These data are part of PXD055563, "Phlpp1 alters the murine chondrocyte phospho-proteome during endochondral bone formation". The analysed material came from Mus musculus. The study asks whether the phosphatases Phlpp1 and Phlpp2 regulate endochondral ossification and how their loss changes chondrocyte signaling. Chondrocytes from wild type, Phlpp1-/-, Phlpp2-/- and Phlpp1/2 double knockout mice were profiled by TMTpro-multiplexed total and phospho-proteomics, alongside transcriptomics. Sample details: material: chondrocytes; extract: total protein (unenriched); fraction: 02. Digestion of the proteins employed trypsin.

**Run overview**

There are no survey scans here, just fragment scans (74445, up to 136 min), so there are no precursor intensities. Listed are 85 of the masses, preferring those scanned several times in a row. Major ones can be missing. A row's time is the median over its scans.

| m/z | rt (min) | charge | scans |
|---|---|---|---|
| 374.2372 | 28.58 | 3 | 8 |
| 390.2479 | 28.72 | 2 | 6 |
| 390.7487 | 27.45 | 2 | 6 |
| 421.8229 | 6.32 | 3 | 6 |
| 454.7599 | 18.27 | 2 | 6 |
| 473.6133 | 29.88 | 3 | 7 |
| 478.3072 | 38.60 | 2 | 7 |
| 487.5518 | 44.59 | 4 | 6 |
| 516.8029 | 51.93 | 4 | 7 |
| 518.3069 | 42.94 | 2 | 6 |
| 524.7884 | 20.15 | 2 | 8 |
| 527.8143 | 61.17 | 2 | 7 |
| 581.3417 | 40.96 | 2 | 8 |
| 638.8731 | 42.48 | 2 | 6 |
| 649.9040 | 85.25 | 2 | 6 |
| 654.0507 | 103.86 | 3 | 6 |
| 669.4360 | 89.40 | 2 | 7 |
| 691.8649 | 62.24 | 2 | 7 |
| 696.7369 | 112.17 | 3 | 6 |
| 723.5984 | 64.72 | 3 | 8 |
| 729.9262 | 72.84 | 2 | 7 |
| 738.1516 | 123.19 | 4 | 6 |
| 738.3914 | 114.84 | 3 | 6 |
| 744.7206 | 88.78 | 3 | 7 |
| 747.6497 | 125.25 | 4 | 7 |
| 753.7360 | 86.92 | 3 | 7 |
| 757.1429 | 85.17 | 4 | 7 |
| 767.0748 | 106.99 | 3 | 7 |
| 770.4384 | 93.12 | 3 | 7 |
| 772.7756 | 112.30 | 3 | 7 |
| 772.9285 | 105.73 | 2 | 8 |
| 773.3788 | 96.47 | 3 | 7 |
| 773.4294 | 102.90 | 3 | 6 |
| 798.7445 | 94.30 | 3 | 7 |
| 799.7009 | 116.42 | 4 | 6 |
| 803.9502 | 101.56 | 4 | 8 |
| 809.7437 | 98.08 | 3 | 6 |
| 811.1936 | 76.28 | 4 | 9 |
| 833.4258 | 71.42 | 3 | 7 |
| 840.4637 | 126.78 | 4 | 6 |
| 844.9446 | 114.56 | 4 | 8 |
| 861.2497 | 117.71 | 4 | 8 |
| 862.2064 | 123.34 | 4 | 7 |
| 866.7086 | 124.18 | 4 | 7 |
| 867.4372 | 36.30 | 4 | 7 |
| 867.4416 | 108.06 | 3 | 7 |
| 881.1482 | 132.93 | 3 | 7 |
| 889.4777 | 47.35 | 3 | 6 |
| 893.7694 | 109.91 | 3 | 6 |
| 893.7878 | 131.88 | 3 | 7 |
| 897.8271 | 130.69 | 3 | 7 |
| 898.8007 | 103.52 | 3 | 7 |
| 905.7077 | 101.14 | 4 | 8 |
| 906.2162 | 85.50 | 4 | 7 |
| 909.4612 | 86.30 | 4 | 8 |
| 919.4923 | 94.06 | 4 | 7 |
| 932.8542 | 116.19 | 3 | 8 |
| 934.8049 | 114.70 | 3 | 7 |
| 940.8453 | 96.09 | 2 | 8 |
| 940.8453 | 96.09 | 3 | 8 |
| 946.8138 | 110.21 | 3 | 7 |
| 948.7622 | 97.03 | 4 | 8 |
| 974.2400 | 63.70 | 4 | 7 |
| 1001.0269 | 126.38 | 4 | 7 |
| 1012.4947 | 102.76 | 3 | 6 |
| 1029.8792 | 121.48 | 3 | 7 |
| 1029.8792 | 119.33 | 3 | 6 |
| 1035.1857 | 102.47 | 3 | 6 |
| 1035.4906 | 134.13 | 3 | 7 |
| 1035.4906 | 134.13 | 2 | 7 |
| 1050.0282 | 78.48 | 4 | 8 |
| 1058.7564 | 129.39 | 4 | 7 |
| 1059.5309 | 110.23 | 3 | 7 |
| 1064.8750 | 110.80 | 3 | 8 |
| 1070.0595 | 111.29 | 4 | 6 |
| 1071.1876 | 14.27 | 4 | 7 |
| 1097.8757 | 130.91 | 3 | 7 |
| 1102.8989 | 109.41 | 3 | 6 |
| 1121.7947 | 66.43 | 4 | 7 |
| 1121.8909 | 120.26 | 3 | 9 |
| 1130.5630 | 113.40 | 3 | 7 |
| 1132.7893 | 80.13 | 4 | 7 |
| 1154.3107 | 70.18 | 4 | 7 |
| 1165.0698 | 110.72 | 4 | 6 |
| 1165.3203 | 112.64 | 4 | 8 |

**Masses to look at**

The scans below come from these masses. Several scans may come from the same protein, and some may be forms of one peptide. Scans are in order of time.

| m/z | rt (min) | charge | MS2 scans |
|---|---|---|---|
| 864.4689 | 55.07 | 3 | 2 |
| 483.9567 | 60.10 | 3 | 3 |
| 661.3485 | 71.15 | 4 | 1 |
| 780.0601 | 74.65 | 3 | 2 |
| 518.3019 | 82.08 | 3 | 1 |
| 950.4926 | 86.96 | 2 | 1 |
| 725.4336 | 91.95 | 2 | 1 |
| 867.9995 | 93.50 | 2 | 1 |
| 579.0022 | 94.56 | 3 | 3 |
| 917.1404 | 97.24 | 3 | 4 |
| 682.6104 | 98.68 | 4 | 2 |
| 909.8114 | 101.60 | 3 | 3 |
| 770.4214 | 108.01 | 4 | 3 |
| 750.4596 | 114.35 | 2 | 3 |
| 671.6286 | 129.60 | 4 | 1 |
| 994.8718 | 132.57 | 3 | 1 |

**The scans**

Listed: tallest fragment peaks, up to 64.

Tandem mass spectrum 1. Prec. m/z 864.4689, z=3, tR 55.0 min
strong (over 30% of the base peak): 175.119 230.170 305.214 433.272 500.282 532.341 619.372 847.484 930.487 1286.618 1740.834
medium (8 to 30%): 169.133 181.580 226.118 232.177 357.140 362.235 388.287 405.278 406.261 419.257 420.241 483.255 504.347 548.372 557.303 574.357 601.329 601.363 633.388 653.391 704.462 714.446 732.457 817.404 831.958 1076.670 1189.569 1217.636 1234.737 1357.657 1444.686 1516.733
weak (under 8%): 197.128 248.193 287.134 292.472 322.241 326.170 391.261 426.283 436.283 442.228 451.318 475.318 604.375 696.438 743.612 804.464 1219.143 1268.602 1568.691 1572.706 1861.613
Identified fragments:
169.13 PV-CO internal
175.12 y1
197.13 PV internal
226.12 PQ internal
287.13 y2-NH3
305.21 intact tag
326.17 PVE internal
357.14 PGSD internal
391.26 a1
419.26 b1
426.28 b2(2+)
483.26 y4-NH3
500.28 y4
574.36 b5(2+)
601.33 y5
653.39 b7(2+)
817.40 y7
930.49 y8
1076.67 b4
1189.57 y11
1234.74 b6
1268.60 y12-H2O
1286.62 y12
1357.66 y13
1444.69 y14
1740.83 y17
Peptide call: (+304.21)-NK(+304.21)PQASAPGSDLSETPVER
Match probability: 99%

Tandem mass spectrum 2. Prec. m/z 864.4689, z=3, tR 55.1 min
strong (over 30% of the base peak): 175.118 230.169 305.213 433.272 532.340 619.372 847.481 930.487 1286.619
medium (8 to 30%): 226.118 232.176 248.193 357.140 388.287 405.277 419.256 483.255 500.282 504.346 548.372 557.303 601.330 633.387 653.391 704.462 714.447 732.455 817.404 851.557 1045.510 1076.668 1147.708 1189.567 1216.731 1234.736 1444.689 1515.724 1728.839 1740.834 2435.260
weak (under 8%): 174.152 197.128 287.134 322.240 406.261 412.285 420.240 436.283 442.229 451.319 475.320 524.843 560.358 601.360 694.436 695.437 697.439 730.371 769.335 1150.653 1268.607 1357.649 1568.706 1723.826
The same precursor as scan 1 and at about the same time. Recurring here: scan 1's y5, y7, y8, y11, y12, y13, y14 and y17.
Identified fragments:
175.12 y1
197.13 PV internal
226.12 PQ internal
287.13 y2-NH3
305.21 intact tag
357.14 PGSD internal
419.26 b1
483.26 y4-NH3
500.28 y4
601.33 y5
653.39 b7(2+)
730.37 y6
817.40 y7
851.56 b2
930.49 y8
1045.51 y9
1076.67 b4
1147.71 b5
1189.57 y11
1216.73 b6-H2O
1234.74 b6
1268.61 y12-H2O
1286.62 y12
1357.65 y13
1444.69 y14
1515.72 y15
1740.83 y17
Peptide call: (+304.21)-NK(+304.21)PQASAPGSDLSETPVER
Match probability: 99%

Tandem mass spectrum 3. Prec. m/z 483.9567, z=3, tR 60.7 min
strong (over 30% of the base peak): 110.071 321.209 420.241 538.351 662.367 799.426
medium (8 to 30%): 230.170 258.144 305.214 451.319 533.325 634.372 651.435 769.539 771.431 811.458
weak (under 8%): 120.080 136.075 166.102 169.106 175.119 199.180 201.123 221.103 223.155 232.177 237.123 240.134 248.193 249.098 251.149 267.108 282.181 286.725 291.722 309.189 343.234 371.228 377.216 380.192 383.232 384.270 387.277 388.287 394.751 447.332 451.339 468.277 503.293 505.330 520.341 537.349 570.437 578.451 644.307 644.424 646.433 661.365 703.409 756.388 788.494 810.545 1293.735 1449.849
Identified fragments:
110.07 Imm-H
201.12 LS internal
223.16 HL-CO internal
249.10 EH-H2O internal
251.15 HL internal
267.11 EH internal
305.21 intact tag
380.19 LEH internal
394.75 y4(2+)
420.24 b1
451.32 y1
505.33 a2
520.34 y2-H2O
533.33 b2
538.35 y2
634.37 a3
651.44 y3
662.37 b3
771.43 a4
788.49 y4
799.43 b4
1449.85 parent
Peptide call: (+304.21)-DLEHLSK(+304.21)
Match probability: 99%

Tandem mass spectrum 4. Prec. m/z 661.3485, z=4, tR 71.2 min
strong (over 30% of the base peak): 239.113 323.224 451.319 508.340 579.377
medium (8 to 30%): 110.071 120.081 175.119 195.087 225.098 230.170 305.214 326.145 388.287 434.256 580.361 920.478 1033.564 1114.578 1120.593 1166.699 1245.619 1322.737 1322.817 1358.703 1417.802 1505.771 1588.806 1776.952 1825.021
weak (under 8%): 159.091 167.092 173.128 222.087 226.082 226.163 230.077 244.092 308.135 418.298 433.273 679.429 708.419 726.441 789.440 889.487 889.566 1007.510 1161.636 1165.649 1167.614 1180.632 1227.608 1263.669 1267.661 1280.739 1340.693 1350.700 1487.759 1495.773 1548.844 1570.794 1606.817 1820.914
Identified fragments:
110.07 Imm-H
120.08 Imm-F
225.10 HS internal
226.08 NE-H2O internal
226.16 y1(2+)
230.08 DN internal
244.09 NE internal
305.21 intact tag
451.32 y1
508.34 y2
579.38 y3
708.42 y4
1114.58 b8
1227.61 b9-H2O
1245.62 b9
1340.69 b10-H2O
1358.70 b10
1487.76 b11-H2O
1505.77 b11
1588.81 b12-H2O
1606.82 b12
1820.91 b14
Peptide call: (+304.21)-THSPQTSAMLFTVDNEAGK(+304.21)
Match probability: 99%
Probable second peptide in the scan: (+304.21)-RK(+304.21)EEEHMIDWVEK(+304.21) [z=4] - y2 580.36, y3 679.43, b5 1280.74, b6 1417.80, b7 1548.84, b9 1776.95

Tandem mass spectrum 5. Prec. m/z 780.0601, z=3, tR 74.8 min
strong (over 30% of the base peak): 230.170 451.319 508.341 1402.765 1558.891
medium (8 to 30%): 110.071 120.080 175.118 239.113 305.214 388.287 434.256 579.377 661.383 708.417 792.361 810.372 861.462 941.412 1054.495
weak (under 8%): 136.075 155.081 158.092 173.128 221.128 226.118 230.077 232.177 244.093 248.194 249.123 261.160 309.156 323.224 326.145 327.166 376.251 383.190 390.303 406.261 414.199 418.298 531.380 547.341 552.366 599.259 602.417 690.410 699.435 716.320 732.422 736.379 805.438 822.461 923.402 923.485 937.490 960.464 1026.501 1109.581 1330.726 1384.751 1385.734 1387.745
Compared with scan 4, the neutral mass is about 304.21 Da lighter. Recurring here: that scan's y1, y2, y3 and y4. Moved by the same mass: that scan's b8 to 810.37, b9 to 941.41, b10 to 1054.50.
Identified fragments:
110.07 Imm-H
120.08 Imm-F
239.11 b2
305.21 intact tag
309.16 PQT-H2O internal
326.15 b3
327.17 PQT internal
414.20 SPQT internal
451.32 y1
508.34 y2
579.38 y3
690.41 y4-H2O
708.42 y4
792.36 b8-H2O
805.44 y5-NH3
810.37 b8
822.46 y5
923.40 b9-H2O
937.49 y6
941.41 b9
1026.50 a10
1054.50 b10
Peptide call: THSPQTSAMLFTVDNEAGK(+304.21)
Match probability: 99%

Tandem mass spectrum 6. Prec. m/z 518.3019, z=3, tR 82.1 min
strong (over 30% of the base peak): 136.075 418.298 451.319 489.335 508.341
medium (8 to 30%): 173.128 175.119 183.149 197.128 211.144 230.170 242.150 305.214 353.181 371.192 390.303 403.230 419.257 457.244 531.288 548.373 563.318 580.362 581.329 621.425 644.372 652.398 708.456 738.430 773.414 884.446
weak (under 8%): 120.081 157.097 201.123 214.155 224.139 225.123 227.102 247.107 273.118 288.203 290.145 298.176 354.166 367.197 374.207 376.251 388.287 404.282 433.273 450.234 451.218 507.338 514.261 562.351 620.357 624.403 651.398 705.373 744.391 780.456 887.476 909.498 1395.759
Identified fragments:
136.08 Imm-Y
173.13 SL-CO internal
183.15 PI-CO internal
201.12 SL internal
211.14 PI internal
214.16 a2
224.14 b2-H2O
225.12 b2-NH3
227.10 EP internal
242.15 b2
305.21 intact tag
353.18 b3-H2O
354.17 b3-NH3
371.19 b3
374.21 PIY internal
450.23 b4-H2O
451.22 b4-NH3
451.32 y1
508.34 y2
563.32 b5-H2O
581.33 b5
621.43 y3
708.46 y4
744.39 b6
Peptide call: QLEPIYTSLGK(+304.21)
Match probability: 99%

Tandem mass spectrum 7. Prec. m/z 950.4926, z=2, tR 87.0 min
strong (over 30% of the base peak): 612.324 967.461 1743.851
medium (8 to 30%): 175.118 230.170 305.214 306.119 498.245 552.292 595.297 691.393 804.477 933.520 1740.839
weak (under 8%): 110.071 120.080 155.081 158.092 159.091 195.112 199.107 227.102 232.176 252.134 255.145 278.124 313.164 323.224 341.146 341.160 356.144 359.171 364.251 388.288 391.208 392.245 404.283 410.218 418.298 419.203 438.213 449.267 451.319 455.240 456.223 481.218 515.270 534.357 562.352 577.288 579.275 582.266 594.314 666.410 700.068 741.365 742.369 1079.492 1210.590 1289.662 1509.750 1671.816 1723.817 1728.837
Identified fragments:
155.08 PG internal
158.09 y1-NH3
159.09 Imm-W
175.12 y1
195.11 PP internal
199.11 EP-CO internal
227.10 EP internal
252.13 PPG internal
305.21 intact tag
341.16 PGW internal
356.14 EPE internal
364.25 a1
392.25 b1
438.21 PPGW internal
449.27 b2
498.25 y4-NH3
515.27 y4
534.36 a3
562.35 b3
595.30 y5-NH3
612.32 y5
691.39 b4
741.37 y6
804.48 b5
933.52 b6
967.46 y8
Peptide call: (+304.21)-SGLELEPEEPPGWR
Match probability: 99%

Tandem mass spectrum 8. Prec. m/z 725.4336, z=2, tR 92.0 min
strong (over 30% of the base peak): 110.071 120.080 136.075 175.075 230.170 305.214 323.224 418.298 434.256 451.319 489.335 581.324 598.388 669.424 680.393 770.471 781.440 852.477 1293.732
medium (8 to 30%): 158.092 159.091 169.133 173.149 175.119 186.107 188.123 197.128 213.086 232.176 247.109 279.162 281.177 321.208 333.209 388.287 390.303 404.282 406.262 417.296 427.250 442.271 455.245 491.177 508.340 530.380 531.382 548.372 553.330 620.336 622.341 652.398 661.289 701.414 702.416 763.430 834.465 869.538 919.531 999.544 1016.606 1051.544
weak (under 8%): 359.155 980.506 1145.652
Identified fragments:
120.08 Imm-F
305.21 intact tag
406.26 a1
434.26 b1
451.32 y1
553.33 a2
581.32 b2
598.39 y2
652.40 a3
669.42 y3
680.39 b3
763.43 b4-H2O
770.47 y4
781.44 b4
834.47 b5-H2O
852.48 b5
869.54 y5
999.54 b6
1016.61 y6
Peptide call: (+304.21)-EFVTAFK(+304.21)
Match probability: 99%

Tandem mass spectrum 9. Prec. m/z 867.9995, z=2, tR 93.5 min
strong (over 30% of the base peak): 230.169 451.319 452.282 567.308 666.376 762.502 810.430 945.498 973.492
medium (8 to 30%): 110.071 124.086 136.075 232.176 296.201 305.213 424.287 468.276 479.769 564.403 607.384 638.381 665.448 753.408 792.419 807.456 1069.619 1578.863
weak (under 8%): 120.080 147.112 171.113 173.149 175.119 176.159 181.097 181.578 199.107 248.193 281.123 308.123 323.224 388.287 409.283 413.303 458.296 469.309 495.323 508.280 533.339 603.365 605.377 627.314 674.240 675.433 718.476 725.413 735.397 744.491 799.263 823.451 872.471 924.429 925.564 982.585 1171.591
Identified fragments:
120.08 Imm-F
136.08 Imm-Y
171.11 PT-CO internal
181.10 PT-H2O internal
199.11 PT internal
305.21 intact tag
308.12 SGY internal
424.29 a1
451.32 y1
452.28 b1
564.40 y2
567.31 b2
638.38 a3
665.45 y3
666.38 b3
725.41 a4
735.40 b4-H2O
744.49 y4-H2O
753.41 b4
762.50 y4
792.42 b5-H2O
810.43 b5
925.56 y5
945.50 a6
973.49 b6
982.59 y6
1069.62 y7
1171.59 b8
Peptide call: (+304.21)-FDVSGYPTIK(+304.21)
Match probability: 50%
Runners-up: (+304.21)-FDVSGYPTLK(+304.21) 50%
The sequence fits with Ile and with Leu.

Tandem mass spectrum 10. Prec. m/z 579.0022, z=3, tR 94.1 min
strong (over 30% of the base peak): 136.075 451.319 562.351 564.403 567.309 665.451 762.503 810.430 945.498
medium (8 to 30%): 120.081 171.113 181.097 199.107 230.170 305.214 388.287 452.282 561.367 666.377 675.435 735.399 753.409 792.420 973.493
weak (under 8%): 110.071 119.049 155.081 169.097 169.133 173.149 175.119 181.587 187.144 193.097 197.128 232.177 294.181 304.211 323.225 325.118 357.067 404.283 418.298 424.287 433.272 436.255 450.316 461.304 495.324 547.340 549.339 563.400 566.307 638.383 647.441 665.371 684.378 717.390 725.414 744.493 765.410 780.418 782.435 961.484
Identified fragments:
120.08 Imm-F
136.08 Imm-Y
171.11 PT-CO internal
181.10 PT-H2O internal
199.11 PT internal
305.21 intact tag
424.29 a1
451.32 y1
452.28 b1
564.40 y2
567.31 b2
638.38 a3
647.44 y3-H2O
665.45 y3
666.38 b3
725.41 a4
735.40 b4-H2O
744.49 y4-H2O
753.41 b4
762.50 y4
782.44 a5
792.42 b5-H2O
810.43 b5
945.50 a6
973.49 b6
Peptide call: (+304.21)-FDVSGYPTIK(+304.21)
Match probability: 50%
Runners-up: (+304.21)-FDVSGYPTLK(+304.21) 50%
The sequence fits with Ile and with Leu.

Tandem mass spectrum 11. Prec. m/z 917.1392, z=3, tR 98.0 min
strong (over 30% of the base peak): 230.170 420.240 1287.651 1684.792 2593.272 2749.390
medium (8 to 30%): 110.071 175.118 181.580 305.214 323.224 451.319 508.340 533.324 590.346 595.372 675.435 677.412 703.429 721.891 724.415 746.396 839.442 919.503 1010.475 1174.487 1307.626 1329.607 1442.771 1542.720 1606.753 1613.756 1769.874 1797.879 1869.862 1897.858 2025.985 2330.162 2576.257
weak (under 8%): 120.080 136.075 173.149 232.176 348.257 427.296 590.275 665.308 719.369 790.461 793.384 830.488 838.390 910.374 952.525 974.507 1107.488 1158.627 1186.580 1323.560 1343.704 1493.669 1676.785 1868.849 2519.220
Identified fragments: no assignments
Peptide call: unidentified

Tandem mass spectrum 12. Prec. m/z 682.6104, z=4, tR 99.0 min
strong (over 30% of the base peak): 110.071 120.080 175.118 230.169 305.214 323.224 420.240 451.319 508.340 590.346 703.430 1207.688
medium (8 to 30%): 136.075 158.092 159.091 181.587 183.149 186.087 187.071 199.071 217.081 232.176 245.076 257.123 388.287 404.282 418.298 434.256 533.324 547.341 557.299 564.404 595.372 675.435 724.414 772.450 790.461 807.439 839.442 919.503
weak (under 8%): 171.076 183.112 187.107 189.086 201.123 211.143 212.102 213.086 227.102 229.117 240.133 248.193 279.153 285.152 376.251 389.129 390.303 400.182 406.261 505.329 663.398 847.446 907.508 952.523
Identified fragments:
158.09 NA-CO internal
183.11 LS-H2O internal
186.09 NA internal
187.07 GE internal
189.09 SE-CO internal
199.07 SE-H2O internal
201.12 LS internal
217.08 SE internal
229.12 LD internal
245.08 ED internal
257.12 NAA internal
305.21 intact tag
389.13 SGED internal
400.18 DVNA internal
420.24 b1
451.32 y1
505.33 a2
508.34 y2
533.32 b2
590.35 b3
595.37 y3
675.44 a4
703.43 b4
724.41 y4
772.45 b5-H2O
790.46 b5
839.44 y5
919.50 b6
952.52 y6
1207.69 y9
Peptide call: (+304.21)-DLGLSESGEDVNAAILDESGK(+304.21)
Match probability: 99%

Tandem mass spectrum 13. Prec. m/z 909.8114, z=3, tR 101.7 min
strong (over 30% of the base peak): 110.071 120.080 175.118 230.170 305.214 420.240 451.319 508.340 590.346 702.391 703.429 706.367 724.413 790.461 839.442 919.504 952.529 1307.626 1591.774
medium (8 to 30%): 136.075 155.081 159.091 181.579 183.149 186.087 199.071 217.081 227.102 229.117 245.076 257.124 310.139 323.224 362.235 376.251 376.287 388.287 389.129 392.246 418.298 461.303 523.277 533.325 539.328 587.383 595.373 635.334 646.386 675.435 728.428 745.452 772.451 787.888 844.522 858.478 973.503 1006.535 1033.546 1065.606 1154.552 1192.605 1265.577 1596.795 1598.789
Same neutral mass as scan 12, in a different charge state, but 3 min later. Shared peaks include scan 12's b5, b6, y1, y2, y3, y4, y5 and y6.
Identified fragments:
186.09 NA internal
199.07 SE-H2O internal
217.08 SE internal
229.12 LD internal
245.08 ED internal
257.12 NAA internal
305.21 intact tag
389.13 SGED internal
392.25 a1
420.24 b1
451.32 y1
508.34 y2
533.33 b2
590.35 b3
595.37 y3
675.44 a4
702.39 y11-NH3(2+)
703.43 b4
724.41 y4
772.45 b5-H2O
790.46 b5
839.44 y5
919.50 b6
952.53 y6
1006.54 b7
1065.61 y7
1192.61 b9
1307.63 b10
1591.77 b13
Peptide call: (+304.21)-DLGLSESGEDVNAAILDESGK(+304.21)
Match probability: 99%

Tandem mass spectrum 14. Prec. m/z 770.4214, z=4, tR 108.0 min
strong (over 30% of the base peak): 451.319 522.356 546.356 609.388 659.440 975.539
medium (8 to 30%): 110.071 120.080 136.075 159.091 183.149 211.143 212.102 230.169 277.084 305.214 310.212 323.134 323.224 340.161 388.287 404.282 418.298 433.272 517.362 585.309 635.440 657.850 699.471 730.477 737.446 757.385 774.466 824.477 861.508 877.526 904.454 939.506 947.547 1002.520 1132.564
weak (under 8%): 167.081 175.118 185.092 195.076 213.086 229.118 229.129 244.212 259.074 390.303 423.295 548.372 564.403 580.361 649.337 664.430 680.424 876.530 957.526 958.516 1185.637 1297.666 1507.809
Identified fragments:
183.15 PL-CO internal
211.14 PL internal
212.10 NP internal
229.12 ID internal
259.07 EM(+15.99)-H2O internal
277.08 EM(+15.99) internal
305.21 intact tag
310.21 PLV internal
340.16 PNQ internal
423.30 PLVI internal
433.27 b1
451.32 y1
522.36 y2
546.36 b2
609.39 y3
659.44 b3
680.42 y4
737.45 y5
774.47 b4
824.48 y6
947.55 a6
957.53 b6-H2O
958.52 b6-NH3
975.54 b6
1297.67 b9-NH3
1507.81 b11-NH3
Peptide call: (+304.21)-QLIDSNPNQPLVILEM(+15.99)ESGASAK(+304.21)
Match probability: 99%

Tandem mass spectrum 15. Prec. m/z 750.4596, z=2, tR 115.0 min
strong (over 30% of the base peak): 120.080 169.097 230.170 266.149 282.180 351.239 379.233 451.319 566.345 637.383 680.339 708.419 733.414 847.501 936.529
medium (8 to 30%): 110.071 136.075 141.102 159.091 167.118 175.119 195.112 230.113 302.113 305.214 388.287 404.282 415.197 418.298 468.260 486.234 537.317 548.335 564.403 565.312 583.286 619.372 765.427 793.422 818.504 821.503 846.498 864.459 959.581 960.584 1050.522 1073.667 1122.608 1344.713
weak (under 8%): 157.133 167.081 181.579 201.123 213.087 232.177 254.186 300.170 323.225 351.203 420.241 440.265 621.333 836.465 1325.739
Identified fragments: no assignments
Peptide call: none found

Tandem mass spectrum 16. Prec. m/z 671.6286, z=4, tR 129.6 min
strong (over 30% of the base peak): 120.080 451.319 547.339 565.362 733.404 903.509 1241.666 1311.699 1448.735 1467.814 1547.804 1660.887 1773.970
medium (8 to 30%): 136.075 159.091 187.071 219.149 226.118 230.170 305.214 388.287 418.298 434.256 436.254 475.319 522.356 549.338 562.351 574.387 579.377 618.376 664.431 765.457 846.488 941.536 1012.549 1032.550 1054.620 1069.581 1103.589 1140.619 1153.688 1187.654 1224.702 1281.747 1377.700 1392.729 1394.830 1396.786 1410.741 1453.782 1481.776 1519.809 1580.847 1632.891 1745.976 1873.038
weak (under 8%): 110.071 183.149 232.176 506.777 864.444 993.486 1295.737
Identified fragments: no assignments
Peptide call: unknown

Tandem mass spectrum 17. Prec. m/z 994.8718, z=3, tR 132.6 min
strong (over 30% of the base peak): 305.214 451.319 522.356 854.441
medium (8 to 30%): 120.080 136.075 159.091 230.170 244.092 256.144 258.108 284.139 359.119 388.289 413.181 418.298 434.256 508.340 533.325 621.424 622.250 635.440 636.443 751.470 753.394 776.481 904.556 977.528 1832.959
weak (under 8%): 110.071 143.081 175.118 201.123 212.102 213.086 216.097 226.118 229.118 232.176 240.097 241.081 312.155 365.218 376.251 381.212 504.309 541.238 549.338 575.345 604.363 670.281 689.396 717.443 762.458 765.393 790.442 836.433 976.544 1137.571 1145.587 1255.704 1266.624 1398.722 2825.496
Identified fragments:
159.09 Imm-W
305.21 intact tag
413.18 PWE internal
418.30 b1
451.32 y1
508.34 y2
541.24 PWEQ internal
549.34 b2
621.42 y3
670.28 PWEQE internal
689.40 b4-CH4SO
753.39 b4
790.44 b5-CH4SO
836.43 b5-H2O
854.44 b5
904.56 y5
1137.57 b7
1266.62 b8
Peptide call: (+304.21)-LMGM(+15.99)TPWEQELSLLEPWIGK(+304.21)
Match probability: 90%
Runners-up: (+304.21)-LM(+15.99)GMTPWEQELSLLEPWIGK(+304.21) 5%
Positional isomers that this scan does not fully resolve.

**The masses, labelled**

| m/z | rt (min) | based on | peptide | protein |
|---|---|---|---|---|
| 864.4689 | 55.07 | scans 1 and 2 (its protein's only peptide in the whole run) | (+304.21)-NK(+304.21)PQASAPGSDLSETPVER | Pinx1 (rests on one peptide) |
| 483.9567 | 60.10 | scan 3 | (+304.21)-DLEHLSK(+304.21) | Pdia4 |
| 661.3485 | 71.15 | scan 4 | (+304.21)-THSPQTSAMLFTVDNEAGK(+304.21) | Aars1 |
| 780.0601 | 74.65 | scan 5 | THSPQTSAMLFTVDNEAGK(+304.21) | Aars1 |
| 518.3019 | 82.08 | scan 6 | QLEPIYTSLGK(+304.21) | Pdia4 |
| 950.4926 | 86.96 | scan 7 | (+304.21)-SGLELEPEEPPGWR | Arhgef1 |
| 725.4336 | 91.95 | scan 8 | (+304.21)-EFVTAFK(+304.21) | Pdia4 |
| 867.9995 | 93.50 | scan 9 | (+304.21)-FDVSGYPTIK(+304.21) (I or L uncertain) | Pdia4 |
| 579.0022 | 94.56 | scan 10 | (+304.21)-FDVSGYPTIK(+304.21) (I or L uncertain) | Pdia4 |
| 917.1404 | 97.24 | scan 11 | no label | - |
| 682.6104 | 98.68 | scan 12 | (+304.21)-DLGLSESGEDVNAAILDESGK(+304.21) | Pdia4 |
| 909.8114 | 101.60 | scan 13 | (+304.21)-DLGLSESGEDVNAAILDESGK(+304.21) | Pdia4 |
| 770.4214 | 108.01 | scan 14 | (+304.21)-QLIDSNPNQPLVILEM(+15.99)ESGASAK(+304.21) | Aars1 |
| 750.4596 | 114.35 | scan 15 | no label | - |
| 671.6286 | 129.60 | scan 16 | no label | - |
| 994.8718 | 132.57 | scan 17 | (+304.21)-LMGM(+15.99)TPWEQELSLLEPWIGK(+304.21) (site uncertain) | Arhgef1 |

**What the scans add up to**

- Scans 3, 6, 8, 9, 10, 12 and 13: 5 peptides of Protein disulfide-isomerase A4 (Pdia4, P08003). These scans cover residues 125-134, 457-477, 493-499, 553-563 and 616-622 of its 638 residues.
- Scans 4, 5 and 14: 2 peptides of Alanine--tRNA ligase, cytoplasmic (Aars1, Q8BGQ7). These scans cover residues 847-869 and 880-898 of its 968 residues.
- Scans 7 and 17: 2 peptides of Rho guanine nucleotide exchange factor 1 (Arhgef1, Q61210). These scans cover residues 160-179 and 385-398 of its 920 residues.